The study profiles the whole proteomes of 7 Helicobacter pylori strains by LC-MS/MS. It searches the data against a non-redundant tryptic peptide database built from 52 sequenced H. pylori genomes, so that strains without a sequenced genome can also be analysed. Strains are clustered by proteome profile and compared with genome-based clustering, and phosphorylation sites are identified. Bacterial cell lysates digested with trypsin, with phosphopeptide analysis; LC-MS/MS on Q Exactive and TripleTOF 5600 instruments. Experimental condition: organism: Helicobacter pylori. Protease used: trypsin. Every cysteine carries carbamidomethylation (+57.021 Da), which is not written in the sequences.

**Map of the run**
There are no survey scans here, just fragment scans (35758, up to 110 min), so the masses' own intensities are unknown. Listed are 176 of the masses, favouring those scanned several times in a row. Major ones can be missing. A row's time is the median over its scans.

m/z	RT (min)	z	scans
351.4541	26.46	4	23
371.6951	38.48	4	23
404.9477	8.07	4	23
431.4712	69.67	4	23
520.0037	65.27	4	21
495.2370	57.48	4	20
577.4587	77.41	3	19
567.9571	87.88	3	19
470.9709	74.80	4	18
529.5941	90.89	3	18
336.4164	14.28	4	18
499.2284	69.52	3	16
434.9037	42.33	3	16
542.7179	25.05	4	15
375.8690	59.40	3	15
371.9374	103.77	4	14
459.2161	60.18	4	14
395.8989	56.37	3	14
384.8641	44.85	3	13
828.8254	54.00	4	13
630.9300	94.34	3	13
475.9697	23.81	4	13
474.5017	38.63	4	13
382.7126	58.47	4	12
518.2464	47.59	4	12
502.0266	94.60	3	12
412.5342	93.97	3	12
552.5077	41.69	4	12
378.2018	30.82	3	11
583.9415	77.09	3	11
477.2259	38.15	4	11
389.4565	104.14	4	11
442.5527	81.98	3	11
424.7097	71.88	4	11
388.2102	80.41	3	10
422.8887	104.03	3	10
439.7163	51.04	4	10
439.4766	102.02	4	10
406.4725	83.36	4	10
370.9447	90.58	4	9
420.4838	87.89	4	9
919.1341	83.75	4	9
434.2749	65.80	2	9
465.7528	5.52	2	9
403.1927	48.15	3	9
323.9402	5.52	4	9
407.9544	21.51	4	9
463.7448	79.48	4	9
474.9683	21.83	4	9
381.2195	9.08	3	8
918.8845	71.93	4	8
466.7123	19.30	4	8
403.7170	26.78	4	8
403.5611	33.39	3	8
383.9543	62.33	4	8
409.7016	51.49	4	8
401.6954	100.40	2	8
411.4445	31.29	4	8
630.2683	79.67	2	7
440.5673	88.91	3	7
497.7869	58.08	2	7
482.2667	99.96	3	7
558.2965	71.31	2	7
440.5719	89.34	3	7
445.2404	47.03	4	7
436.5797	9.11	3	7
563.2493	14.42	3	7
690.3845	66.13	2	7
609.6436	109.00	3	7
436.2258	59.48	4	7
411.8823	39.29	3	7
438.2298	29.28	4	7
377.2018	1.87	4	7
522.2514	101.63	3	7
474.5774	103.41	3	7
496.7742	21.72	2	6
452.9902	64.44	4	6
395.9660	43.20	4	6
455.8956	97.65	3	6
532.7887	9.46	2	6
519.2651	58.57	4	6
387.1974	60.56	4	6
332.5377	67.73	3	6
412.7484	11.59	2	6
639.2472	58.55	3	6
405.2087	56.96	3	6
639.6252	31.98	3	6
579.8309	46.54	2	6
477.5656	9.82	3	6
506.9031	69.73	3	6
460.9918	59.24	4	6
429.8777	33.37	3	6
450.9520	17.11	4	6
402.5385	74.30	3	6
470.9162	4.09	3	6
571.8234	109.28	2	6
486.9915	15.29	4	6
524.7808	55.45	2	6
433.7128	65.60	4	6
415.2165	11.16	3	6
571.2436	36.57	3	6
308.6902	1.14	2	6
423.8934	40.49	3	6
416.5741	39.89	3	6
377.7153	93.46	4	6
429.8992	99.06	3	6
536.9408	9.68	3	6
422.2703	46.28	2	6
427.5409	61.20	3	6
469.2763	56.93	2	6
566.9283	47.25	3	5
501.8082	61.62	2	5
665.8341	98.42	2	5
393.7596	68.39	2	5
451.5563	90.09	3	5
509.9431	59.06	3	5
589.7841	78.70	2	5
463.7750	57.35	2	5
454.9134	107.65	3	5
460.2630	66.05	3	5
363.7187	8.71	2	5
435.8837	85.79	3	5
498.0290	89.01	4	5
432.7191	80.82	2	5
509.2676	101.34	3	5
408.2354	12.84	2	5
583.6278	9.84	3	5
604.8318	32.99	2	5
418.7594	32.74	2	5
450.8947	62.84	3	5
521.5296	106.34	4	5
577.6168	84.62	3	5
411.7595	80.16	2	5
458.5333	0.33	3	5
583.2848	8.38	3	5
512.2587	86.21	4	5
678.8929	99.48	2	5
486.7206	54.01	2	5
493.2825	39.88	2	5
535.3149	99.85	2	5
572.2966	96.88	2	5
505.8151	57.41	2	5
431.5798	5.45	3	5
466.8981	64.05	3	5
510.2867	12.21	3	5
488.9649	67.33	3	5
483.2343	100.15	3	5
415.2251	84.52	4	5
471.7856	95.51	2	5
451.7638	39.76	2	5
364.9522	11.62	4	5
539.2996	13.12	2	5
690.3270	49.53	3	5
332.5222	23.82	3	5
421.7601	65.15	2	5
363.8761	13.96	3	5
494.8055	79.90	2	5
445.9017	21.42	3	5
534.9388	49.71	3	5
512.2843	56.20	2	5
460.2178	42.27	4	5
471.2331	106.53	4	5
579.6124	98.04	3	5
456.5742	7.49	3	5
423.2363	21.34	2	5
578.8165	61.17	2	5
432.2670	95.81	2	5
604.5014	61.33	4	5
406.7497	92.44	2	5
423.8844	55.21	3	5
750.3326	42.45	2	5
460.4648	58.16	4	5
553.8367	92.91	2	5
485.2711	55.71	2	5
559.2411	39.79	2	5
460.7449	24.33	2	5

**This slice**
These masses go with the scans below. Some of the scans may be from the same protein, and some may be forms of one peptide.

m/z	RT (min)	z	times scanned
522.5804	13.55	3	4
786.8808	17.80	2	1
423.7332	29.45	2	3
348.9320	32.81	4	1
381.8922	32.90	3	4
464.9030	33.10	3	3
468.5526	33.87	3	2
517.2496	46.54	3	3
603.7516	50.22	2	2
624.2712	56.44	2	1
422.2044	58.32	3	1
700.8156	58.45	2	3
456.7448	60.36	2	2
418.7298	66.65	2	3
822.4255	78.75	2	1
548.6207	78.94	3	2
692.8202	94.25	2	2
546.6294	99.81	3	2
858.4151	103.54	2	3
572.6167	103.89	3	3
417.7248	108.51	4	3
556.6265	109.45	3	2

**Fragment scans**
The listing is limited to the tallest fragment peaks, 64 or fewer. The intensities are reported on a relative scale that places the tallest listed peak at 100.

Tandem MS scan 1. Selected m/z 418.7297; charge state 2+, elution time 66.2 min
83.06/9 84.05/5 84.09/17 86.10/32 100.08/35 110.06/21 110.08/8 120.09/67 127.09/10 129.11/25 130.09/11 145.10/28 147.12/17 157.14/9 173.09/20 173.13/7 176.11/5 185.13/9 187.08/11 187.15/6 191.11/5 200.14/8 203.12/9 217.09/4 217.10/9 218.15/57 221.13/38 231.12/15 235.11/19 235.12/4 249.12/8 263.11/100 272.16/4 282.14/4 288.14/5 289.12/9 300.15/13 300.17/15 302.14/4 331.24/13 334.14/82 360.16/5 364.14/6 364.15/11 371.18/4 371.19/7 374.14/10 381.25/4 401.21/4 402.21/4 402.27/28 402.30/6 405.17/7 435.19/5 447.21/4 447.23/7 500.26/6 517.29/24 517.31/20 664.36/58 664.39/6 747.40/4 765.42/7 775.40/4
Suggested sequence: ATFDALAK
ID confidence: 0.99
Protein: Small ribosomal subunit protein uS5 (rpsE, P66572)
Annotation:
83.06/9[?] 84.05/5[?] 84.09/17[?] 86.10/32[?] 100.08/35[?] 110.06/21[?] 110.08/8[?] 120.09/67[?] 127.09/10[?] 129.11/25[?] 130.09/11[y(1)-NH3] 145.10/28[a(2)] 147.12/17[y(1)] 157.14/9[?] 173.09/20[b(2)] 173.13/7[?] 176.11/5[?] 185.13/9[?] 187.08/11[?] 187.15/6[?] 191.11/5[?] 200.14/8[?] 203.12/9[?] 217.09/4[?] 217.10/9[?] 218.15/57[y(2)] 221.13/38[?] 231.12/15[?] 235.11/19[?] 235.12/4[?] 249.12/8[?] 263.11/100[?] 272.16/4[?] 282.14/4[?] 288.14/5[?] 289.12/9[?] 300.15/13[?] 300.17/15[?] 302.14/4[b(3)-H2O] 331.24/13[y(3)] 334.14/82[internal FDA] 360.16/5[?] 364.14/6[?] 364.15/11[internal TFD] 371.18/4[?] 371.19/7[internal DALA] 374.14/10[?] 381.25/4[?] 401.21/4[?] 402.21/4[?] 402.27/28[y(4)] 402.30/6[?] 405.17/7[?] 435.19/5[b(4)] 447.21/4[?] 447.23/7[?] 500.26/6[?] 517.29/24[?] 517.31/20[y(5)] 664.36/58[y(6)] 664.39/6[?] 747.40/4[y(7)-H2O] 765.42/7[y(7)] 775.40/4[?]

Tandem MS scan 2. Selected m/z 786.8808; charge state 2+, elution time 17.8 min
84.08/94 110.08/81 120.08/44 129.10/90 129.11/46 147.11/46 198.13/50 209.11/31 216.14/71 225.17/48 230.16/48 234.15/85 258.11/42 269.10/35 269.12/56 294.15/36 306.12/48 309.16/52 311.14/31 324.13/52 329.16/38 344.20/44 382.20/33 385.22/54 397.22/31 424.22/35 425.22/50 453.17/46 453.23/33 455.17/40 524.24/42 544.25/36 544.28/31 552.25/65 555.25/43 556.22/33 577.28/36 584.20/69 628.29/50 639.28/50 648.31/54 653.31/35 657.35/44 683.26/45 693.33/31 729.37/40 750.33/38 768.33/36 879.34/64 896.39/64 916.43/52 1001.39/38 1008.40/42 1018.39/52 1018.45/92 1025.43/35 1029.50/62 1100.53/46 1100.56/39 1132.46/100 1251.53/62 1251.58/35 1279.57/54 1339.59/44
Suggested sequence: SKQEALMHADEVSK
ID confidence: 0.99
Protein: SPOR domain-containing protein (F7218_00255, A0A7K1NY59)
Annotation:
84.08/94[?] 110.08/81[?] 120.08/44[?] 129.10/90[y(1)-H2O] 129.11/46[?] 147.11/46[y(1)] 198.13/50[b(2)-H2O] 209.11/31[?] 216.14/71[b(2)] 225.17/48[?] 230.16/48[?] 234.15/85[y(2)] 258.11/42[?] 269.10/35[?] 269.12/56[?] 294.15/36[?] 306.12/48[?] 309.16/52[?] 311.14/31[?] 324.13/52[?] 329.16/38[?] 344.20/44[b(3)] 382.20/33[?] 385.22/54[?] 397.22/31[?] 424.22/35[?] 425.22/50[?] 453.17/46[?] 453.23/33[?] 455.17/40[?] 524.24/42[?] 544.25/36[?] 544.28/31[b(5)] 552.25/65[?] 555.25/43[?] 556.22/33[?] 577.28/36[y(5)] 584.20/69[?] 628.29/50[?] 639.28/50[?] 648.31/54[y(6)] 653.31/35[?] 657.35/44[b(6)] 683.26/45[?] 693.33/31[?] 729.37/40[?] 750.33/38[?] 768.33/36[?] 879.34/64[?] 896.39/64[?] 916.43/52[y(8)] 1001.39/38[?] 1008.40/42[?] 1018.39/52[?] 1018.45/92[?] 1025.43/35[?] 1029.50/62[y(9)] 1100.53/46[y(10)] 1100.56/39[?] 1132.46/100[?] 1251.53/62[?] 1251.58/35[?] 1279.57/54[?] 1339.59/44[?]

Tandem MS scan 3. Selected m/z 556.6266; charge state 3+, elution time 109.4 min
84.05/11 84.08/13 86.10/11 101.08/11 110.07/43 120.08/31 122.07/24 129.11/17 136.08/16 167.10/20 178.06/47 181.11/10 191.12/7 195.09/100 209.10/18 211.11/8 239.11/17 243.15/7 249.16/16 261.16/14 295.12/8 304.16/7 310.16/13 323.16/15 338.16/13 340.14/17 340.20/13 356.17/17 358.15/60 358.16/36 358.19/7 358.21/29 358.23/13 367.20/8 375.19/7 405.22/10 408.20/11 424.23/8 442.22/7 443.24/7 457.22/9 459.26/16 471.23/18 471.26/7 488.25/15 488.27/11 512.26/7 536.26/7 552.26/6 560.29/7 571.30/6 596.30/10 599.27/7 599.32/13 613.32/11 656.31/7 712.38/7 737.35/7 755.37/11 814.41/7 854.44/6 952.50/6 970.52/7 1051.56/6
Suggested sequence: GHYLQVGVFAHTPNK
ID confidence: 0.99
Protein: SPOR domain-containing protein (F7218_00255, A0A7K1NY59)
Annotation:
84.05/11[?] 84.08/13[?] 86.10/11[?] 101.08/11[?] 110.07/43[?] 120.08/31[imm F] 122.07/24[?] 129.11/17[?] 136.08/16[imm Y] 167.10/20[a(2)] 178.06/47[?] 181.11/10[?] 191.12/7[?] 195.09/100[b(2)] 209.10/18[?] 211.11/8[?] 239.11/17[?] 243.15/7[y(2)-H2O] 249.16/16[?] 261.16/14[y(2)] 295.12/8[?] 304.16/7[?] 310.16/13[?] 323.16/15[?] 338.16/13[?] 340.14/17[b(3)-H2O] 340.20/13[?] 356.17/17[internal FAH] 358.15/60[b(3)] 358.16/36[?] 358.19/7[?] 358.21/29[y(3)] 358.23/13[?] 367.20/8[?] 375.19/7[?] 405.22/10[?] 408.20/11[?] 424.23/8[?] 442.22/7[?] 443.24/7[a(4)] 457.22/9[internal FAHT] 459.26/16[y(4)] 471.23/18[b(4)] 471.26/7[?] 488.25/15[?] 488.27/11[?] 512.26/7[?] 536.26/7[?] 552.26/6[?] 560.29/7[?] 571.30/6[?] 596.30/10[y(5)] 599.27/7[?] 599.32/13[y(11)²⁺] 613.32/11[?] 656.31/7[?] 712.38/7[?] 737.35/7[?] 755.37/11[b(7)] 814.41/7[y(7)] 854.44/6[b(8)] 952.50/6[y(9)-H2O] 970.52/7[y(9)] 1051.56/6[y(10)-H2O]

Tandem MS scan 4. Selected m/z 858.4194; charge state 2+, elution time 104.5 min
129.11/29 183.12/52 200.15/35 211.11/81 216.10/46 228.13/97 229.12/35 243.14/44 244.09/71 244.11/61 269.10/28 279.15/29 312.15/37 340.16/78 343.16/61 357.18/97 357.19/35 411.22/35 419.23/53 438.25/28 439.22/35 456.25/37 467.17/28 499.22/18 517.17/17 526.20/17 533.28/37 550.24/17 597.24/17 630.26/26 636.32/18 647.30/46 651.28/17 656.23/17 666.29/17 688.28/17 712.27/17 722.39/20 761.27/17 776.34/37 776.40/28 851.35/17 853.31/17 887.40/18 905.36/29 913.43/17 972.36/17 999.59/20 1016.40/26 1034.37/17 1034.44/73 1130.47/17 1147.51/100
Suggested sequence: LNEVILEEENNGGGTK
ID confidence: 0.90
Protein: SPOR domain-containing protein (F7218_00255, A0A7K1NY59)
Annotation:
129.11/29[?] 183.12/52[?] 200.15/35[?] 211.11/81[b(2)-NH3] 216.10/46[?] 228.13/97[b(2)] 229.12/35[?] 243.14/44[?] 244.09/71[?] 244.11/61[?] 269.10/28[?] 279.15/29[?] 312.15/37[?] 340.16/78[?] 343.16/61[internal NEV] 357.18/97[b(3)] 357.19/35[?] 411.22/35[?] 419.23/53[y(5)] 438.25/28[?] 439.22/35[b(4)-NH3] 456.25/37[b(4)] 467.17/28[?] 499.22/18[?] 517.17/17[?] 526.20/17[?] 533.28/37[y(6)] 550.24/17[?] 597.24/17[?] 630.26/26[?] 636.32/18[?] 647.30/46[?] 651.28/17[?] 656.23/17[?] 666.29/17[?] 688.28/17[?] 712.27/17[?] 722.39/20[?] 761.27/17[?] 776.34/37[?] 776.40/28[?] 851.35/17[?] 853.31/17[?] 887.40/18[?] 905.36/29[?] 913.43/17[?] 972.36/17[?] 999.59/20[?] 1016.40/26[?] 1034.37/17[?] 1034.44/73[y(10)] 1130.47/17[y(11)-NH3] 1147.51/100[y(11)]

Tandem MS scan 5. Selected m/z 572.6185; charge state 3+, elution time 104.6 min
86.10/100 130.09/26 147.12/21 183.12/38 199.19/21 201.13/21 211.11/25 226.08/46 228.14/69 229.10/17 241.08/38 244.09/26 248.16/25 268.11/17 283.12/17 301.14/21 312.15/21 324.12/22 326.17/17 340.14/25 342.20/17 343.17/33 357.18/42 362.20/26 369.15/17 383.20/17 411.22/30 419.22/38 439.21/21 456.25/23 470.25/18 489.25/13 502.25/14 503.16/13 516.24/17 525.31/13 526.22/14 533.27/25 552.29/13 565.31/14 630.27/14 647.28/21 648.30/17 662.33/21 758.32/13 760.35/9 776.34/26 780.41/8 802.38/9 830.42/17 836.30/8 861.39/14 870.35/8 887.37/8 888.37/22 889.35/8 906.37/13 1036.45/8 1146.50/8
The same neutral mass as scan 4, at another charge and at about the same time. Recurring here: scan 4's b(2), b(3), b(4), y(5) and y(6).
Suggested sequence: LNEVILEEENNGGGTK
ID confidence: 0.99
Protein: SPOR domain-containing protein (F7218_00255, A0A7K1NY59)
Annotation:
86.10/100[?] 130.09/26[?] 147.12/21[y(1)] 183.12/38[?] 199.19/21[?] 201.13/21[?] 211.11/25[b(2)-NH3] 226.08/46[?] 228.14/69[b(2)] 229.10/17[internal NGG] 241.08/38[?] 244.09/26[?] 248.16/25[y(2)] 268.11/17[?] 283.12/17[?] 301.14/21[?] 312.15/21[?] 324.12/22[?] 326.17/17[?] 340.14/25[b(3)-NH3] 342.20/17[?] 343.17/33[?] 357.18/42[b(3)] 362.20/26[y(4)] 369.15/17[?] 383.20/17[?] 411.22/30[?] 419.22/38[y(5)] 439.21/21[?] 456.25/23[b(4)] 470.25/18[?] 489.25/13[?] 502.25/14[?] 503.16/13[?] 516.24/17[y(6)-NH3] 525.31/13[?] 526.22/14[?] 533.27/25[y(6)] 552.29/13[?] 565.31/14[?] 630.27/14[y(7)-NH3] 647.28/21[?] 648.30/17[?] 662.33/21[?] 758.32/13[?] 760.35/9[?] 776.34/26[?] 780.41/8[?] 802.38/9[?] 830.42/17[?] 836.30/8[?] 861.39/14[?] 870.35/8[?] 887.37/8[y(9)-H2O] 888.37/22[y(9)-NH3] 889.35/8[?] 906.37/13[?] 1036.45/8[?] 1146.50/8[?]

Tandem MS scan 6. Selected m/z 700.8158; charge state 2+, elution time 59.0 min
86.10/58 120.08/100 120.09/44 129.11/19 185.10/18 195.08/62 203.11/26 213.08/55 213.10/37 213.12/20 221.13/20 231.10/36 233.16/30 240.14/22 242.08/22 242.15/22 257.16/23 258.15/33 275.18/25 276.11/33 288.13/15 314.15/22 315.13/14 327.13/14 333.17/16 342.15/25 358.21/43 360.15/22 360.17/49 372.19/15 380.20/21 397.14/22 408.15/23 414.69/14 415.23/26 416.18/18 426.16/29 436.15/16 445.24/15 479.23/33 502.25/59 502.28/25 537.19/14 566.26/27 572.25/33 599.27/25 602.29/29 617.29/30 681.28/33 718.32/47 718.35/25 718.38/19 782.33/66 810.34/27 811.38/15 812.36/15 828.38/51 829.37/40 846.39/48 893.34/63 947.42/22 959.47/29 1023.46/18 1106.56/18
Suggested sequence: ETFLQTDSGM(ox)QK
ID confidence: 0.99
Protein: SPOR domain-containing protein (F7218_00255, A0A7K1NY59)
Annotation:
86.10/58[?] 120.08/100[?] 120.09/44[?] 129.11/19[?] 185.10/18[?] 195.08/62[?] 203.11/26[a(2)] 213.08/55[b(2)-H2O] 213.10/37[?] 213.12/20[?] 221.13/20[?] 231.10/36[b(2)] 233.16/30[?] 240.14/22[?] 242.08/22[?] 242.15/22[?] 257.16/23[y(2)-H2O] 258.15/33[y(2)-NH3] 275.18/25[y(2)] 276.11/33[?] 288.13/15[?] 314.15/22[?] 315.13/14[?] 327.13/14[?] 333.17/16[?] 342.15/25[?] 358.21/43[?] 360.15/22[b(3)-H2O] 360.17/49[?] 372.19/15[?] 380.20/21[?] 397.14/22[?] 408.15/23[?] 414.69/14[?] 415.23/26[?] 416.18/18[?] 426.16/29[?] 436.15/16[?] 445.24/15[?] 479.23/33[y(4)] 502.25/59[y(5)-CH4SO] 502.28/25[?] 537.19/14[?] 566.26/27[y(5)] 572.25/33[?] 599.27/25[?] 602.29/29[b(5)-NH3] 617.29/30[?] 681.28/33[y(6)] 718.32/47[?] 718.35/25[?] 718.38/19[?] 782.33/66[y(7)] 810.34/27[?] 811.38/15[?] 812.36/15[?] 828.38/51[?] 829.37/40[?] 846.39/48[y(8)-CH4SO] 893.34/63[y(8)-NH3] 947.42/22[?] 959.47/29[y(9)-CH4SO] 1023.46/18[y(9)] 1106.56/18[?]

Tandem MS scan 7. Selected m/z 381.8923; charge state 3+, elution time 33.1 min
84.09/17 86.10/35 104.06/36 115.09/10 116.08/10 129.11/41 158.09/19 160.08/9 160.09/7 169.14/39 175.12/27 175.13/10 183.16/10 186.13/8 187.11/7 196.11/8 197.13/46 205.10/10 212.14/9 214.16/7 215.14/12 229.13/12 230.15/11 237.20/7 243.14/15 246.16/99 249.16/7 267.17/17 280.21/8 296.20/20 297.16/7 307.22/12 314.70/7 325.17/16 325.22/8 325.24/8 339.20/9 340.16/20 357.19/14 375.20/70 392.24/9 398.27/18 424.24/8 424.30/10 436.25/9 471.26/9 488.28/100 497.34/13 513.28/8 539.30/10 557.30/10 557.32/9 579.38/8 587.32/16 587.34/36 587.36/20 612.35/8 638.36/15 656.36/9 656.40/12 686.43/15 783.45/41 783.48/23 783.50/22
Suggested sequence: MTKPVVIEAR
ID confidence: 0.99
Protein: SPOR domain-containing protein (F7218_00255, A0A7K1NY59)
Annotation:
84.09/17[?] 86.10/35[?] 104.06/36[?] 115.09/10[?] 116.08/10[?] 129.11/41[?] 158.09/19[y(1)-NH3] 160.08/9[?] 160.09/7[?] 169.14/39[?] 175.12/27[y(1)] 175.13/10[?] 183.16/10[?] 186.13/8[?] 187.11/7[?] 196.11/8[?] 197.13/46[internal PV] 205.10/10[a(2)] 212.14/9[?] 214.16/7[?] 215.14/12[internal IE-CO] 229.13/12[y(2)-NH3] 230.15/11[?] 237.20/7[?] 243.14/15[internal IE] 246.16/99[y(2)] 249.16/7[?] 267.17/17[?] 280.21/8[?] 296.20/20[internal PVV] 297.16/7[?] 307.22/12[?] 314.70/7[?] 325.17/16[?] 325.22/8[internal KPV] 325.24/8[?] 339.20/9[?] 340.16/20[?] 357.19/14[y(3)-H2O] 375.20/70[y(3)] 392.24/9[y(7)²⁺] 398.27/18[?] 424.24/8[?] 424.30/10[?] 436.25/9[?] 471.26/9[y(4)-NH3] 488.28/100[y(4)] 497.34/13[?] 513.28/8[?] 539.30/10[b(5)-H2O] 557.30/10[?] 557.32/9[b(5)] 579.38/8[?] 587.32/16[?] 587.34/36[y(5)] 587.36/20[?] 612.35/8[?] 638.36/15[b(6)-H2O] 656.36/9[?] 656.40/12[?] 686.43/15[y(6)] 783.45/41[?] 783.48/23[y(7)] 783.50/22[?]

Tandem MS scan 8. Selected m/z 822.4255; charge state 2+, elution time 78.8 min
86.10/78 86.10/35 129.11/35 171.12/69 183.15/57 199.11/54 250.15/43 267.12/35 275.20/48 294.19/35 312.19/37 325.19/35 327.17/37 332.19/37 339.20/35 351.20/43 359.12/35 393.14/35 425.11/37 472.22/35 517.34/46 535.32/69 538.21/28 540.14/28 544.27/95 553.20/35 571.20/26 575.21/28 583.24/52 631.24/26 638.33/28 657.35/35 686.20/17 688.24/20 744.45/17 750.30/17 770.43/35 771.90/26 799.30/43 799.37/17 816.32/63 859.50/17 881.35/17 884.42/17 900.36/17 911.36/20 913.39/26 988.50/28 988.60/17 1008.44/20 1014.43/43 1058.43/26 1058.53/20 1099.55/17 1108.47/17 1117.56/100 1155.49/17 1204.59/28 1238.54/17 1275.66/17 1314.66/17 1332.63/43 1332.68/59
Suggested sequence: TPLGASEEDNIEIKK
ID confidence: 0.99
Protein: Serine--tRNA ligase (serS, A0ABD7CET9)
Annotation:
86.10/78[imm L/I] 86.10/35[?] 129.11/35[?] 171.12/69[?] 183.15/57[?] 199.11/54[b(2)] 250.15/43[?] 267.12/35[?] 275.20/48[?] 294.19/35[?] 312.19/37[b(3)] 325.19/35[?] 327.17/37[?] 332.19/37[?] 339.20/35[?] 351.20/43[b(4)-H2O] 359.12/35[?] 393.14/35[?] 425.11/37[?] 472.22/35[?] 517.34/46[y(4)] 535.32/69[?] 538.21/28[?] 540.14/28[?] 544.27/95[?] 553.20/35[?] 571.20/26[?] 575.21/28[?] 583.24/52[?] 631.24/26[?] 638.33/28[y(11)²⁺] 657.35/35[?] 686.20/17[?] 688.24/20[?] 744.45/17[y(6)] 750.30/17[?] 770.43/35[?] 771.90/26[y(14)²⁺] 799.30/43[?] 799.37/17[?] 816.32/63[?] 859.50/17[y(7)] 881.35/17[?] 884.42/17[?] 900.36/17[?] 911.36/20[?] 913.39/26[?] 988.50/28[?] 988.60/17[?] 1008.44/20[?] 1014.43/43[b(10)] 1058.43/26[?] 1058.53/20[?] 1099.55/17[y(9)-H2O] 1108.47/17[?] 1117.56/100[y(9)] 1155.49/17[?] 1204.59/28[y(10)] 1238.54/17[b(12)-H2O] 1275.66/17[y(11)] 1314.66/17[y(12)-H2O] 1332.63/43[?] 1332.68/59[y(12)]

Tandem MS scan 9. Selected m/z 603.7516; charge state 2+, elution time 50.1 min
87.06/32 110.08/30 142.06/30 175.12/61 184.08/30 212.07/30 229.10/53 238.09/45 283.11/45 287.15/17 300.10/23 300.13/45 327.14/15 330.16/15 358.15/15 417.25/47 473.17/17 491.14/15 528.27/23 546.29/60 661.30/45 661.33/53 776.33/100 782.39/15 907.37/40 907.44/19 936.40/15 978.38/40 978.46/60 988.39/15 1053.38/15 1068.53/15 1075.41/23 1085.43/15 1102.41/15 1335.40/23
Suggested sequence: NNAMDDELER
ID confidence: 0.99
Protein: Serine--tRNA ligase (serS, A0ABD7CET9)
Annotation:
87.06/32[?] 110.08/30[?] 142.06/30[?] 175.12/61[y(1)] 184.08/30[?] 212.07/30[?] 229.10/53[b(2)] 238.09/45[?] 283.11/45[?] 287.15/17[?] 300.10/23[?] 300.13/45[b(3)] 327.14/15[?] 330.16/15[?] 358.15/15[?] 417.25/47[y(3)] 473.17/17[?] 491.14/15[?] 528.27/23[y(4)-H2O] 546.29/60[y(4)] 661.30/45[?] 661.33/53[?] 776.33/100[y(6)] 782.39/15[?] 907.37/40[y(7)] 907.44/19[?] 936.40/15[?] 978.38/40[?] 978.46/60[?] 988.39/15[?] 1053.38/15[?] 1068.53/15[?] 1075.41/23[?] 1085.43/15[?] 1102.41/15[?] 1335.40/23[?]

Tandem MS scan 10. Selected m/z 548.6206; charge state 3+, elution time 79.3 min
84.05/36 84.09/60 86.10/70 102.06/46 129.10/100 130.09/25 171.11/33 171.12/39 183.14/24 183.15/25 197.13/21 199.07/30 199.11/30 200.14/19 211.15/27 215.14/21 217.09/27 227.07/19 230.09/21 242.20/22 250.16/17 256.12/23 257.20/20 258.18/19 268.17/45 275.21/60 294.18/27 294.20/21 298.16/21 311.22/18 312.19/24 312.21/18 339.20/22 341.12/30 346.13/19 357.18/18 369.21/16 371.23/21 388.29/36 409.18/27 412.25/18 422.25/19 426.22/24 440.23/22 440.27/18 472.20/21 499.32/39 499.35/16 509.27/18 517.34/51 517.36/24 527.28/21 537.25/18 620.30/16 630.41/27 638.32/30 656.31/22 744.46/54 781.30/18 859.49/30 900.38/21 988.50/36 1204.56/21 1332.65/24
Same neutral mass as scan 8, at another charge. Recurring here: scan 8's b(3), y(4), y(6), y(7) and y(12).
Suggested sequence: TPLGASEEDNIEIKK
ID confidence: 0.98
Protein: Serine--tRNA ligase (serS, A0ABD7CET9)
Annotation:
84.05/36[?] 84.09/60[?] 86.10/70[?] 102.06/46[?] 129.10/100[?] 130.09/25[y(1)-NH3] 171.11/33[a(2)] 171.12/39[?] 183.14/24[?] 183.15/25[?] 197.13/21[?] 199.07/30[?] 199.11/30[?] 200.14/19[?] 211.15/27[?] 215.14/21[?] 217.09/27[?] 227.07/19[?] 230.09/21[?] 242.20/22[?] 250.16/17[y(4)-H2O²⁺] 256.12/23[?] 257.20/20[?] 258.18/19[y(2)-NH3] 268.17/45[?] 275.21/60[y(2)] 294.18/27[b(3)-H2O] 294.20/21[?] 298.16/21[?] 311.22/18[?] 312.19/24[b(3)] 312.21/18[?] 339.20/22[internal PLGA] 341.12/30[?] 346.13/19[?] 357.18/18[?] 369.21/16[b(4)] 371.23/21[internal EIK] 388.29/36[y(3)] 409.18/27[?] 412.25/18[?] 422.25/19[?] 426.22/24[?] 440.23/22[?] 440.27/18[?] 472.20/21[internal EDNI] 499.32/39[y(4)-H2O] 499.35/16[?] 509.27/18[b(6)-H2O] 517.34/51[y(4)] 517.36/24[?] 527.28/21[b(6)] 537.25/18[?] 620.30/16[?] 630.41/27[y(5)] 638.32/30[y(11)²⁺] 656.31/22[b(7)] 744.46/54[y(6)] 781.30/18[?] 859.49/30[y(7)] 900.38/21[b(9)] 988.50/36[y(8)] 1204.56/21[?] 1332.65/24[y(12)]

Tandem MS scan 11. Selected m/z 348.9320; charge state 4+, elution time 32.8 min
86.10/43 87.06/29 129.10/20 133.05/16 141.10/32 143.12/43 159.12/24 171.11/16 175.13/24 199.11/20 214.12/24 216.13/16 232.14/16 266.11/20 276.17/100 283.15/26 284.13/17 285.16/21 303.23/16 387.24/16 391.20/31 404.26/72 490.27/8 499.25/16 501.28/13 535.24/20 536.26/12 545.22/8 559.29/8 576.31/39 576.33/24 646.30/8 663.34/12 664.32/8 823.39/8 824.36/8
Suggested sequence: GLNVSVCSGDTRK
ID confidence: 0.99
Protein: DUF1104 domain-containing protein (HG562_03345, A0A377RZQ2)
Annotation:
86.10/43[?] 87.06/29[?] 129.10/20[y(1)-H2O] 133.05/16[?] 141.10/32[?] 143.12/43[?] 159.12/24[?] 171.11/16[b(2)] 175.13/24[?] 199.11/20[?] 214.12/24[?] 216.13/16[?] 232.14/16[?] 266.11/20[?] 276.17/100[?] 283.15/26[?] 284.13/17[?] 285.16/21[b(3)] 303.23/16[?] 387.24/16[y(3)-NH3] 391.20/31[?] 404.26/72[y(3)] 490.27/8[?] 499.25/16[?] 501.28/13[y(4)-H2O] 535.24/20[?] 536.26/12[?] 545.22/8[?] 559.29/8[y(5)-NH3] 576.31/39[y(5)] 576.33/24[?] 646.30/8[?] 663.34/12[y(6)] 664.32/8[?] 823.39/8[y(7)] 824.36/8[?]

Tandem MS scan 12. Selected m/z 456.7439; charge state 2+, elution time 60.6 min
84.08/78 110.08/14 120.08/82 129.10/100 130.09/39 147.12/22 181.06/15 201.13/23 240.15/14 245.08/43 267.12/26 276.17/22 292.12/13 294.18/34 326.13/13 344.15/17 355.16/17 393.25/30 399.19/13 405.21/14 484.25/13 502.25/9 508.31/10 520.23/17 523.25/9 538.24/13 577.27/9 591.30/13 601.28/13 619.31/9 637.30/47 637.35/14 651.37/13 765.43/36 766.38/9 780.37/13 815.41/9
Suggested sequence: FKEDVFK
ID confidence: 0.99
Protein: Serine--tRNA ligase (serS, A0ABD7CET9)
Annotation:
84.08/78[?] 110.08/14[?] 120.08/82[imm F] 129.10/100[?] 130.09/39[?] 147.12/22[?] 181.06/15[?] 201.13/23[?] 240.15/14[?] 245.08/43[?] 267.12/26[?] 276.17/22[b(2)] 292.12/13[?] 294.18/34[y(2)] 326.13/13[?] 344.15/17[internal EDV] 355.16/17[?] 393.25/30[y(3)] 399.19/13[?] 405.21/14[b(3)] 484.25/13[?] 502.25/9[?] 508.31/10[?] 520.23/17[b(4)] 523.25/9[?] 538.24/13[?] 577.27/9[?] 591.30/13[?] 601.28/13[?] 619.31/9[b(5)] 637.30/47[?] 637.35/14[?] 651.37/13[?] 765.43/36[y(6)] 766.38/9[b(6)] 780.37/13[?] 815.41/9[?]

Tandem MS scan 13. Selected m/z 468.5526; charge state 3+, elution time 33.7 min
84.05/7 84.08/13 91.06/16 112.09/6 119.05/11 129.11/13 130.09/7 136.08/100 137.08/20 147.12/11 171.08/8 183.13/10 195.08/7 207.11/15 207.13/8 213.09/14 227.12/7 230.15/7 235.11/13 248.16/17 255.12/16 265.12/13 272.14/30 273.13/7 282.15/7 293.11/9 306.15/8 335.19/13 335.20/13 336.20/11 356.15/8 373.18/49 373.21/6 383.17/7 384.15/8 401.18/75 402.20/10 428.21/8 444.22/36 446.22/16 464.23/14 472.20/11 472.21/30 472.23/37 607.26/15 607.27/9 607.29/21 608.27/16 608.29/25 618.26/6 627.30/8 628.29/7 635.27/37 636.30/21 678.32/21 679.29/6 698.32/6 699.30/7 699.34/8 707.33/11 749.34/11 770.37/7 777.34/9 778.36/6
Suggested sequence: RDEAYAAYESTK
ID confidence: 0.99
Protein: 36 kDa antigen (HP_1488, P94851) (or a close relative)
Annotation:
84.05/7[?] 84.08/13[?] 91.06/16[?] 112.09/6[?] 119.05/11[?] 129.11/13[?] 130.09/7[?] 136.08/100[imm Y] 137.08/20[?] 147.12/11[y(1)] 171.08/8[?] 183.13/10[?] 195.08/7[?] 207.11/15[?] 207.13/8[?] 213.09/14[?] 227.12/7[?] 230.15/7[y(2)-H2O] 235.11/13[?] 248.16/17[y(2)] 255.12/16[?] 265.12/13[internal YE-CO] 272.14/30[b(2)] 273.13/7[?] 282.15/7[?] 293.11/9[internal YE] 306.15/8[internal AYA] 335.19/13[?] 335.20/13[?] 336.20/11[?] 356.15/8[?] 373.18/49[a(3)] 373.21/6[?] 383.17/7[b(3)-H2O] 384.15/8[b(3)-NH3] 401.18/75[b(3)] 402.20/10[?] 428.21/8[?] 444.22/36[a(4)] 446.22/16[y(4)-H2O] 464.23/14[y(4)] 472.20/11[?] 472.21/30[b(4)] 472.23/37[?] 607.26/15[?] 607.27/9[?] 607.29/21[?] 608.27/16[?] 608.29/25[?] 618.26/6[b(5)-NH3] 627.30/8[y(5)] 628.29/7[?] 635.27/37[b(5)] 636.30/21[?] 678.32/21[?] 679.29/6[?] 698.32/6[?] 699.30/7[?] 699.34/8[?] 707.33/11[?] 749.34/11[?] 770.37/7[?] 777.34/9[b(7)] 778.36/6[?]

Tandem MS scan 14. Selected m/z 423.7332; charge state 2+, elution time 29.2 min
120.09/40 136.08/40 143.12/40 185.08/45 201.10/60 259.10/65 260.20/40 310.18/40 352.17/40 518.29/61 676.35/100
Suggested sequence: GLSAEEIK
ID confidence: 0.90
Protein: DUF1104 domain-containing protein (HG562_03345, A0A377RZQ2)
Annotation:
120.09/40[?] 136.08/40[?] 143.12/40[?] 185.08/45[?] 201.10/60[?] 259.10/65[?] 260.20/40[y(2)] 310.18/40[?] 352.17/40[?] 518.29/61[y(4)] 676.35/100[y(6)]

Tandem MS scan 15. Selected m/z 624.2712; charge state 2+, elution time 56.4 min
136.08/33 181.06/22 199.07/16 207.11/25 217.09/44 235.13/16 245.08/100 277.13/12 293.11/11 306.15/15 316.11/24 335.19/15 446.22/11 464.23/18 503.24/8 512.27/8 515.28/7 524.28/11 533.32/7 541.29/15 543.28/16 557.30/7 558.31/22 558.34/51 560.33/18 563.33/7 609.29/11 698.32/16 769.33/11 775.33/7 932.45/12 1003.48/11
Suggested sequence: DEAYAAYESTK
ID confidence: 0.90
Protein: 36 kDa antigen (HP_1488, P94851) (or a close relative)
Annotation:
136.08/33[?] 181.06/22[?] 199.07/16[?] 207.11/25[?] 217.09/44[?] 235.13/16[?] 245.08/100[b(2)] 277.13/12[?] 293.11/11[?] 306.15/15[?] 316.11/24[b(3)] 335.19/15[y(3)] 446.22/11[y(4)-H2O] 464.23/18[y(4)] 503.24/8[?] 512.27/8[?] 515.28/7[?] 524.28/11[?] 533.32/7[?] 541.29/15[?] 543.28/16[?] 557.30/7[?] 558.31/22[?] 558.34/51[?] 560.33/18[?] 563.33/7[?] 609.29/11[y(5)-H2O] 698.32/16[?] 769.33/11[?] 775.33/7[?] 932.45/12[y(8)] 1003.48/11[y(9)]

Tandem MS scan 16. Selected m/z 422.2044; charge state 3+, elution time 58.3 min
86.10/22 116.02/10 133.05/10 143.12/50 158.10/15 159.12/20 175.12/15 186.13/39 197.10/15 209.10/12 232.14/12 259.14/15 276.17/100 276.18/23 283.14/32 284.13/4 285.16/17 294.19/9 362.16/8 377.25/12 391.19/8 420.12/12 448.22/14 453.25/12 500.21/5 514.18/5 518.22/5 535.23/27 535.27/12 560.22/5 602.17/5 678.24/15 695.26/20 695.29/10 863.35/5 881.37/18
Suggested sequence: GLNVSVCSGDTR
ID confidence: 0.90
Protein: DUF1104 domain-containing protein (HG562_03345, A0A377RZQ2)
Annotation:
86.10/22[?] 116.02/10[?] 133.05/10[?] 143.12/50[a(2)] 158.10/15[?] 159.12/20[?] 175.12/15[?] 186.13/39[?] 197.10/15[?] 209.10/12[?] 232.14/12[?] 259.14/15[y(2)-NH3] 276.17/100[y(2)] 276.18/23[?] 283.14/32[?] 284.13/4[?] 285.16/17[b(3)] 294.19/9[?] 362.16/8[?] 377.25/12[?] 391.19/8[y(3)] 420.12/12[internal CSGD] 448.22/14[y(4)] 453.25/12[b(5)-H2O] 500.21/5[?] 514.18/5[?] 518.22/5[y(5)-NH3] 535.23/27[?] 535.27/12[?] 560.22/5[?] 602.17/5[?] 678.24/15[y(6)-NH3] 695.26/20[?] 695.29/10[?] 863.35/5[?] 881.37/18[y(8)]

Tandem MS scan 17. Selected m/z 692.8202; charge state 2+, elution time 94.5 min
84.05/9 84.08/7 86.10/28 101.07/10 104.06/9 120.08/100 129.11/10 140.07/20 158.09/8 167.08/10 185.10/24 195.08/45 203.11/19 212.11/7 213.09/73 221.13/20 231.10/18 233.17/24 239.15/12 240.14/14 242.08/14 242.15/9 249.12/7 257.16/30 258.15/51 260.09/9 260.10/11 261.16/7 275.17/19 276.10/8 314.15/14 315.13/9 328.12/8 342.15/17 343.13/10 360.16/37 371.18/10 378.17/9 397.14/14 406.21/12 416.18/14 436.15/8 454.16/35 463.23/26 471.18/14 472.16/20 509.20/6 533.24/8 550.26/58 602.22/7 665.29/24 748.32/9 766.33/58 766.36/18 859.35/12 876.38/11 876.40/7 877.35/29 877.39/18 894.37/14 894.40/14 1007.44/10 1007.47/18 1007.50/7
Compared with scan 6, the neutral mass is about 15.99 Da lighter. The peaks in common include scan 6's b(2) and y(2). Moved by the same mass: that scan's y(4) to 463.23, y(5) to 550.26, y(6) to 665.29, y(7) to 766.33, y(9) to 1007.47.
Suggested sequence: ETFLQTDSGMQK
ID confidence: 0.99
Protein: SPOR domain-containing protein (F7218_00255, A0A7K1NY59)
Annotation:
84.05/9[?] 84.08/7[?] 86.10/28[?] 101.07/10[?] 104.06/9[?] 120.08/100[?] 129.11/10[?] 140.07/20[?] 158.09/8[?] 167.08/10[?] 185.10/24[?] 195.08/45[?] 203.11/19[a(2)] 212.11/7[?] 213.09/73[b(2)-H2O] 221.13/20[?] 231.10/18[b(2)] 233.17/24[?] 239.15/12[?] 240.14/14[?] 242.08/14[?] 242.15/9[?] 249.12/7[?] 257.16/30[y(2)-H2O] 258.15/51[y(2)-NH3] 260.09/9[internal DSG] 260.10/11[?] 261.16/7[?] 275.17/19[y(2)] 276.10/8[internal SGM] 314.15/14[?] 315.13/9[?] 328.12/8[?] 342.15/17[?] 343.13/10[?] 360.16/37[b(3)-H2O] 371.18/10[?] 378.17/9[b(3)] 397.14/14[?] 406.21/12[y(3)] 416.18/14[?] 436.15/8[?] 454.16/35[?] 463.23/26[y(4)] 471.18/14[?] 472.16/20[?] 509.20/6[?] 533.24/8[y(5)-NH3] 550.26/58[y(5)] 602.22/7[?] 665.29/24[y(6)] 748.32/9[y(7)-H2O] 766.33/58[y(7)] 766.36/18[?] 859.35/12[?] 876.38/11[y(8)-H2O] 876.40/7[?] 877.35/29[?] 877.39/18[y(8)-NH3] 894.37/14[?] 894.40/14[y(8)] 1007.44/10[?] 1007.47/18[y(9)] 1007.50/7[?]

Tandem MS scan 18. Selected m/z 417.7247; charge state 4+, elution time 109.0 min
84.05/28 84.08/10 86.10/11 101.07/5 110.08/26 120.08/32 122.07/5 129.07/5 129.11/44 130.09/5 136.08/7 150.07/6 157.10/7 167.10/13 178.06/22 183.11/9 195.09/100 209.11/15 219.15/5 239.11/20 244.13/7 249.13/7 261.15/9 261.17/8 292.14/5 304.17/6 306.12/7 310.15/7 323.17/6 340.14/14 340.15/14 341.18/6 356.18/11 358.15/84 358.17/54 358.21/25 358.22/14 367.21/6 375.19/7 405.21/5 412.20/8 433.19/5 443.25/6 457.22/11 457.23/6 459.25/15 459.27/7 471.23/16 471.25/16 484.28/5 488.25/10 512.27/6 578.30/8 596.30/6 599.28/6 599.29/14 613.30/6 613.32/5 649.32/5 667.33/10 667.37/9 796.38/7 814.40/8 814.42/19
The same neutral mass as scan 3, in a different charge state and at about the same time. Recurring here: scan 3's b(2), b(3), b(4), y(2), y(3), y(4), y(5) and y(7).
Suggested sequence: GHYLQVGVFAHTPNK
ID confidence: 0.99
Protein: SPOR domain-containing protein (F7218_00255, A0A7K1NY59)
Annotation:
84.05/28[?] 84.08/10[?] 86.10/11[?] 101.07/5[?] 110.08/26[?] 120.08/32[?] 122.07/5[?] 129.07/5[?] 129.11/44[?] 130.09/5[?] 136.08/7[?] 150.07/6[?] 157.10/7[?] 167.10/13[?] 178.06/22[?] 183.11/9[?] 195.09/100[b(2)] 209.11/15[?] 219.15/5[?] 239.11/20[?] 244.13/7[y(2)-NH3] 249.13/7[?] 261.15/9[y(2)] 261.17/8[?] 292.14/5[?] 304.17/6[?] 306.12/7[?] 310.15/7[?] 323.17/6[?] 340.14/14[b(3)-H2O] 340.15/14[?] 341.18/6[y(3)-NH3] 356.18/11[?] 358.15/84[b(3)] 358.17/54[?] 358.21/25[y(3)] 358.22/14[?] 367.21/6[?] 375.19/7[?] 405.21/5[internal YLQ] 412.20/8[?] 433.19/5[?] 443.25/6[?] 457.22/11[internal FAHT] 457.23/6[?] 459.25/15[y(4)] 459.27/7[?] 471.23/16[b(4)] 471.25/16[?] 484.28/5[?] 488.25/10[?] 512.27/6[?] 578.30/8[y(5)-H2O] 596.30/6[y(5)] 599.28/6[?] 599.29/14[b(5)] 613.30/6[?] 613.32/5[?] 649.32/5[?] 667.33/10[?] 667.37/9[?] 796.38/7[?] 814.40/8[?] 814.42/19[y(7)]

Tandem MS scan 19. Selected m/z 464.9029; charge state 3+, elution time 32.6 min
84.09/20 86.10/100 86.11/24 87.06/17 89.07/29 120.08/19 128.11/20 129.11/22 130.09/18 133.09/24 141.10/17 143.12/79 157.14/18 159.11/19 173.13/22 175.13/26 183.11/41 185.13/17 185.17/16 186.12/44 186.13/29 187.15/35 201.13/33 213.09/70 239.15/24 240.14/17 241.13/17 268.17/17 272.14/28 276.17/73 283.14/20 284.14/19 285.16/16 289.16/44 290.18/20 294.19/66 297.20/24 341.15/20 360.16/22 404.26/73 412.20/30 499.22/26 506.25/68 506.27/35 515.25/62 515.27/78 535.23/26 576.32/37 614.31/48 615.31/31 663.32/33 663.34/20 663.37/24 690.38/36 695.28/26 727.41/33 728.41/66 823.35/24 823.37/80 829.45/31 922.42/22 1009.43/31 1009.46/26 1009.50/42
The same neutral mass as scan 11, at another charge and at about the same time. The peaks in common include that scan's b(3), y(3), y(5) and y(6).
Suggested sequence: GLNVSVCSGDTRK
ID confidence: 0.90
Protein: DUF1104 domain-containing protein (HG562_03345, A0A377RZQ2)
Annotation:
84.09/20[?] 86.10/100[?] 86.11/24[?] 87.06/17[?] 89.07/29[?] 120.08/19[?] 128.11/20[?] 129.11/22[?] 130.09/18[y(1)-NH3] 133.09/24[?] 141.10/17[?] 143.12/79[?] 157.14/18[?] 159.11/19[?] 173.13/22[?] 175.13/26[?] 183.11/41[?] 185.13/17[?] 185.17/16[?] 186.12/44[?] 186.13/29[?] 187.15/35[?] 201.13/33[?] 213.09/70[?] 239.15/24[?] 240.14/17[?] 241.13/17[?] 268.17/17[?] 272.14/28[?] 276.17/73[?] 283.14/20[?] 284.14/19[?] 285.16/16[b(3)] 289.16/44[?] 290.18/20[?] 294.19/66[?] 297.20/24[?] 341.15/20[?] 360.16/22[?] 404.26/73[y(3)] 412.20/30[y(7)²⁺] 499.22/26[?] 506.25/68[?] 506.27/35[?] 515.25/62[?] 515.27/78[?] 535.23/26[?] 576.32/37[y(5)] 614.31/48[?] 615.31/31[?] 663.32/33[?] 663.34/20[y(6)] 663.37/24[?] 690.38/36[?] 695.28/26[?] 727.41/33[?] 728.41/66[?] 823.35/24[?] 823.37/80[y(7)] 829.45/31[?] 922.42/22[y(8)] 1009.43/31[?] 1009.46/26[y(9)] 1009.50/42[?]

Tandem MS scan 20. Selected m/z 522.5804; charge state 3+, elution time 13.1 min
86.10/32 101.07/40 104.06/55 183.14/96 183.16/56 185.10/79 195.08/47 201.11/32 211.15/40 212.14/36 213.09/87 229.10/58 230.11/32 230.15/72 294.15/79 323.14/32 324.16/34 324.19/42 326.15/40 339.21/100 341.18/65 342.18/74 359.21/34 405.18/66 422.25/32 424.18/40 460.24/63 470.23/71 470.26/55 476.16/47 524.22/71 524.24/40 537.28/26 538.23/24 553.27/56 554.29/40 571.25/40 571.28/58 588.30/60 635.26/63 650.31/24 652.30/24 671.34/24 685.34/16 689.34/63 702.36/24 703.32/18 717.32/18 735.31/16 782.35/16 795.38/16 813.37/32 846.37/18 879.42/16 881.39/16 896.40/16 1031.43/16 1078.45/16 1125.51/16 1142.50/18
Suggested sequence: MPIQTNQTQTEM(ox)K
ID confidence: 0.99
Protein: SPOR domain-containing protein (F7218_00255, A0A7K1NY59)
Annotation:
86.10/32[?] 101.07/40[?] 104.06/55[?] 183.14/96[?] 183.16/56[?] 185.10/79[?] 195.08/47[?] 201.11/32[?] 211.15/40[?] 212.14/36[?] 213.09/87[?] 229.10/58[b(2)] 230.11/32[?] 230.15/72[y(2)-CH4SO] 294.15/79[y(2)] 323.14/32[?] 324.16/34[?] 324.19/42[?] 326.15/40[?] 339.21/100[internal PIQ] 341.18/65[?] 342.18/74[b(3)] 359.21/34[?] 405.18/66[y(3)-H2O] 422.25/32[?] 424.18/40[?] 460.24/63[y(4)-CH4SO] 470.23/71[?] 470.26/55[?] 476.16/47[?] 524.22/71[?] 524.24/40[y(4)] 537.28/26[?] 538.23/24[?] 553.27/56[b(5)-H2O] 554.29/40[?] 571.25/40[?] 571.28/58[b(5)] 588.30/60[y(5)-CH4SO] 635.26/63[y(5)-NH3] 650.31/24[?] 652.30/24[y(5)] 671.34/24[?] 685.34/16[b(6)] 689.34/63[?] 702.36/24[?] 703.32/18[?] 717.32/18[?] 735.31/16[?] 782.35/16[?] 795.38/16[b(7)-H2O] 813.37/32[?] 846.37/18[?] 879.42/16[?] 881.39/16[y(7)] 896.40/16[?] 1031.43/16[?] 1078.45/16[?] 1125.51/16[?] 1142.50/18[?]

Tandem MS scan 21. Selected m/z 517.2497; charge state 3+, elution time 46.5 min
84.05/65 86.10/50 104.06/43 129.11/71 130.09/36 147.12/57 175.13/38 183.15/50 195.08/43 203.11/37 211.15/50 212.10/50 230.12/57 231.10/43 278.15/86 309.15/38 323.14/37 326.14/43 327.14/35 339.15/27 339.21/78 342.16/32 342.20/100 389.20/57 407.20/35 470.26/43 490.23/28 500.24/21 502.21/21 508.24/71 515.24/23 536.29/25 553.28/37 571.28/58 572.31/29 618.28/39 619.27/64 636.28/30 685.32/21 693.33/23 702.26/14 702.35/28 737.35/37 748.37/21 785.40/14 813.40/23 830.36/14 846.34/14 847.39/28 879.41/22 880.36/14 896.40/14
Relative to scan 20, the neutral mass is about 15.99 Da lighter. Shared peaks include scan 20's b(5) and b(6). Moved by the same mass: that scan's y(2) to 278.15, y(4) to 508.24.
Suggested sequence: MPIQTNQTQTEMK
ID confidence: 0.99
Protein: SPOR domain-containing protein (F7218_00255, A0A7K1NY59)
Annotation:
84.05/65[?] 86.10/50[imm L/I] 104.06/43[?] 129.11/71[?] 130.09/36[?] 147.12/57[?] 175.13/38[?] 183.15/50[?] 195.08/43[?] 203.11/37[?] 211.15/50[?] 212.10/50[?] 230.12/57[?] 231.10/43[?] 278.15/86[y(2)] 309.15/38[?] 323.14/37[?] 326.14/43[?] 327.14/35[?] 339.15/27[?] 339.21/78[?] 342.16/32[?] 342.20/100[?] 389.20/57[?] 407.20/35[y(3)] 470.26/43[?] 490.23/28[y(8)²⁺] 500.24/21[?] 502.21/21[?] 508.24/71[y(4)] 515.24/23[?] 536.29/25[?] 553.28/37[b(5)-H2O] 571.28/58[b(5)] 572.31/29[?] 618.28/39[y(5)-H2O] 619.27/64[y(5)-NH3] 636.28/30[?] 685.32/21[b(6)] 693.33/23[?] 702.26/14[?] 702.35/28[?] 737.35/37[y(6)] 748.37/21[?] 785.40/14[a(7)] 813.40/23[b(7)] 830.36/14[?] 846.34/14[?] 847.39/28[y(7)-H2O] 879.41/22[?] 880.36/14[?] 896.40/14[?]

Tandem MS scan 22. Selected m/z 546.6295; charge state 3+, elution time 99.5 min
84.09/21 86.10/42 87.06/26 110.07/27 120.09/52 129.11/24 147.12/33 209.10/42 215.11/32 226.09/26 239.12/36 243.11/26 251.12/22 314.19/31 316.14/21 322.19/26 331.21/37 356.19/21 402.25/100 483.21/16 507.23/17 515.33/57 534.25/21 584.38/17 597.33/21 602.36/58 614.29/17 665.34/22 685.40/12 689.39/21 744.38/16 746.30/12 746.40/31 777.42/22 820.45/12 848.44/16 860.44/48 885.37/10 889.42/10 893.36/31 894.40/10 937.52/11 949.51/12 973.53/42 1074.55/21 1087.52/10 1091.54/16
Suggested sequence: NQLAHTLNGSSLAVGR
ID confidence: 0.99
Protein: Serine--tRNA ligase (serS, A0ABD7CET9)
Annotation:
84.09/21[?] 86.10/42[?] 87.06/26[a(1)] 110.07/27[?] 120.09/52[?] 129.11/24[?] 147.12/33[?] 209.10/42[internal AH] 215.11/32[a(2)] 226.09/26[?] 239.12/36[?] 243.11/26[b(2)] 251.12/22[?] 314.19/31[y(3)-NH3] 316.14/21[?] 322.19/26[internal LAH] 331.21/37[y(3)] 356.19/21[b(3)] 402.25/100[y(4)] 483.21/16[?] 507.23/17[?] 515.33/57[y(5)] 534.25/21[?] 584.38/17[?] 597.33/21[y(12)-H2O²⁺] 602.36/58[y(6)] 614.29/17[?] 665.34/22[b(6)] 685.40/12[?] 689.39/21[y(7)] 744.38/16[?] 746.30/12[?] 746.40/31[y(8)] 777.42/22[?] 820.45/12[?] 848.44/16[?] 860.44/48[?] 885.37/10[?] 889.42/10[?] 893.36/31[?] 894.40/10[?] 937.52/11[?] 949.51/12[?] 973.53/42[y(10)] 1074.55/21[?] 1087.52/10[?] 1091.54/16[?]

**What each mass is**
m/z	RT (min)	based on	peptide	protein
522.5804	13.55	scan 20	MPIQTNQTQTEM(ox)K	SPOR domain-containing protein (A0A7K1NY59)
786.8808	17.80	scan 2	SKQEALMHADEVSK	SPOR domain-containing protein (A0A7K1NY59)
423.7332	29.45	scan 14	GLSAEEIK	DUF1104 domain-containing protein (A0A377RZQ2)
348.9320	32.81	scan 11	GLNVSVCSGDTRK	DUF1104 domain-containing protein (A0A377RZQ2)
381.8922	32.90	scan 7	MTKPVVIEAR	SPOR domain-containing protein (A0A7K1NY59)
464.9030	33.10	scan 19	GLNVSVCSGDTRK	DUF1104 domain-containing protein (A0A377RZQ2)
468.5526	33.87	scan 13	RDEAYAAYESTK	HP_1488 (or a close relative)
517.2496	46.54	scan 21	MPIQTNQTQTEMK	SPOR domain-containing protein (A0A7K1NY59)
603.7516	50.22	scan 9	NNAMDDELER	serS
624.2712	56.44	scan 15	DEAYAAYESTK	HP_1488 (or a close relative)
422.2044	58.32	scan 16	GLNVSVCSGDTR	DUF1104 domain-containing protein (A0A377RZQ2)
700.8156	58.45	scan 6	ETFLQTDSGM(ox)QK	SPOR domain-containing protein (A0A7K1NY59)
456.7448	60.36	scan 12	FKEDVFK	serS
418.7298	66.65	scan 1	ATFDALAK	rpsE
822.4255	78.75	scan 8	TPLGASEEDNIEIKK	serS
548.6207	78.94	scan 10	TPLGASEEDNIEIKK	serS
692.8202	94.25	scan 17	ETFLQTDSGMQK	SPOR domain-containing protein (A0A7K1NY59)
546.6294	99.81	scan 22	NQLAHTLNGSSLAVGR	serS
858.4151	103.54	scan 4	LNEVILEEENNGGGTK	SPOR domain-containing protein (A0A7K1NY59)
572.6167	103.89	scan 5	LNEVILEEENNGGGTK	SPOR domain-containing protein (A0A7K1NY59)
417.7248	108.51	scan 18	GHYLQVGVFAHTPNK	SPOR domain-containing protein (A0A7K1NY59)
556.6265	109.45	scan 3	GHYLQVGVFAHTPNK	SPOR domain-containing protein (A0A7K1NY59)

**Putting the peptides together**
- Scans 2, 3, 4, 5, 6, 7, 17, 18, 20 and 21: 6 peptides of SPOR domain-containing protein (F7218_00255, A0A7K1NY59). These scans cover residues 7-22, 52-63, 107-119, 202-216, 245-258 and 260-269 of its 269 residues.
- Scans 8, 9, 10, 12 and 22: 4 peptides of Serine--tRNA ligase (serS, A0ABD7CET9). These scans cover residues 22-31, 113-127, 214-220 and 374-389 of its 415 residues.
- Scans 11, 14, 16 and 19: 3 peptides of DUF1104 domain-containing protein (HG562_03345, A0A377RZQ2). These scans cover residues 102-109 and 112-124 of its 140 residues.
- Scans 13 and 15: 2 peptides of 36 kDa antigen (HP_1488, P94851). These scans cover residues 150-161 of its 329 residues. Each could also come from a close relative.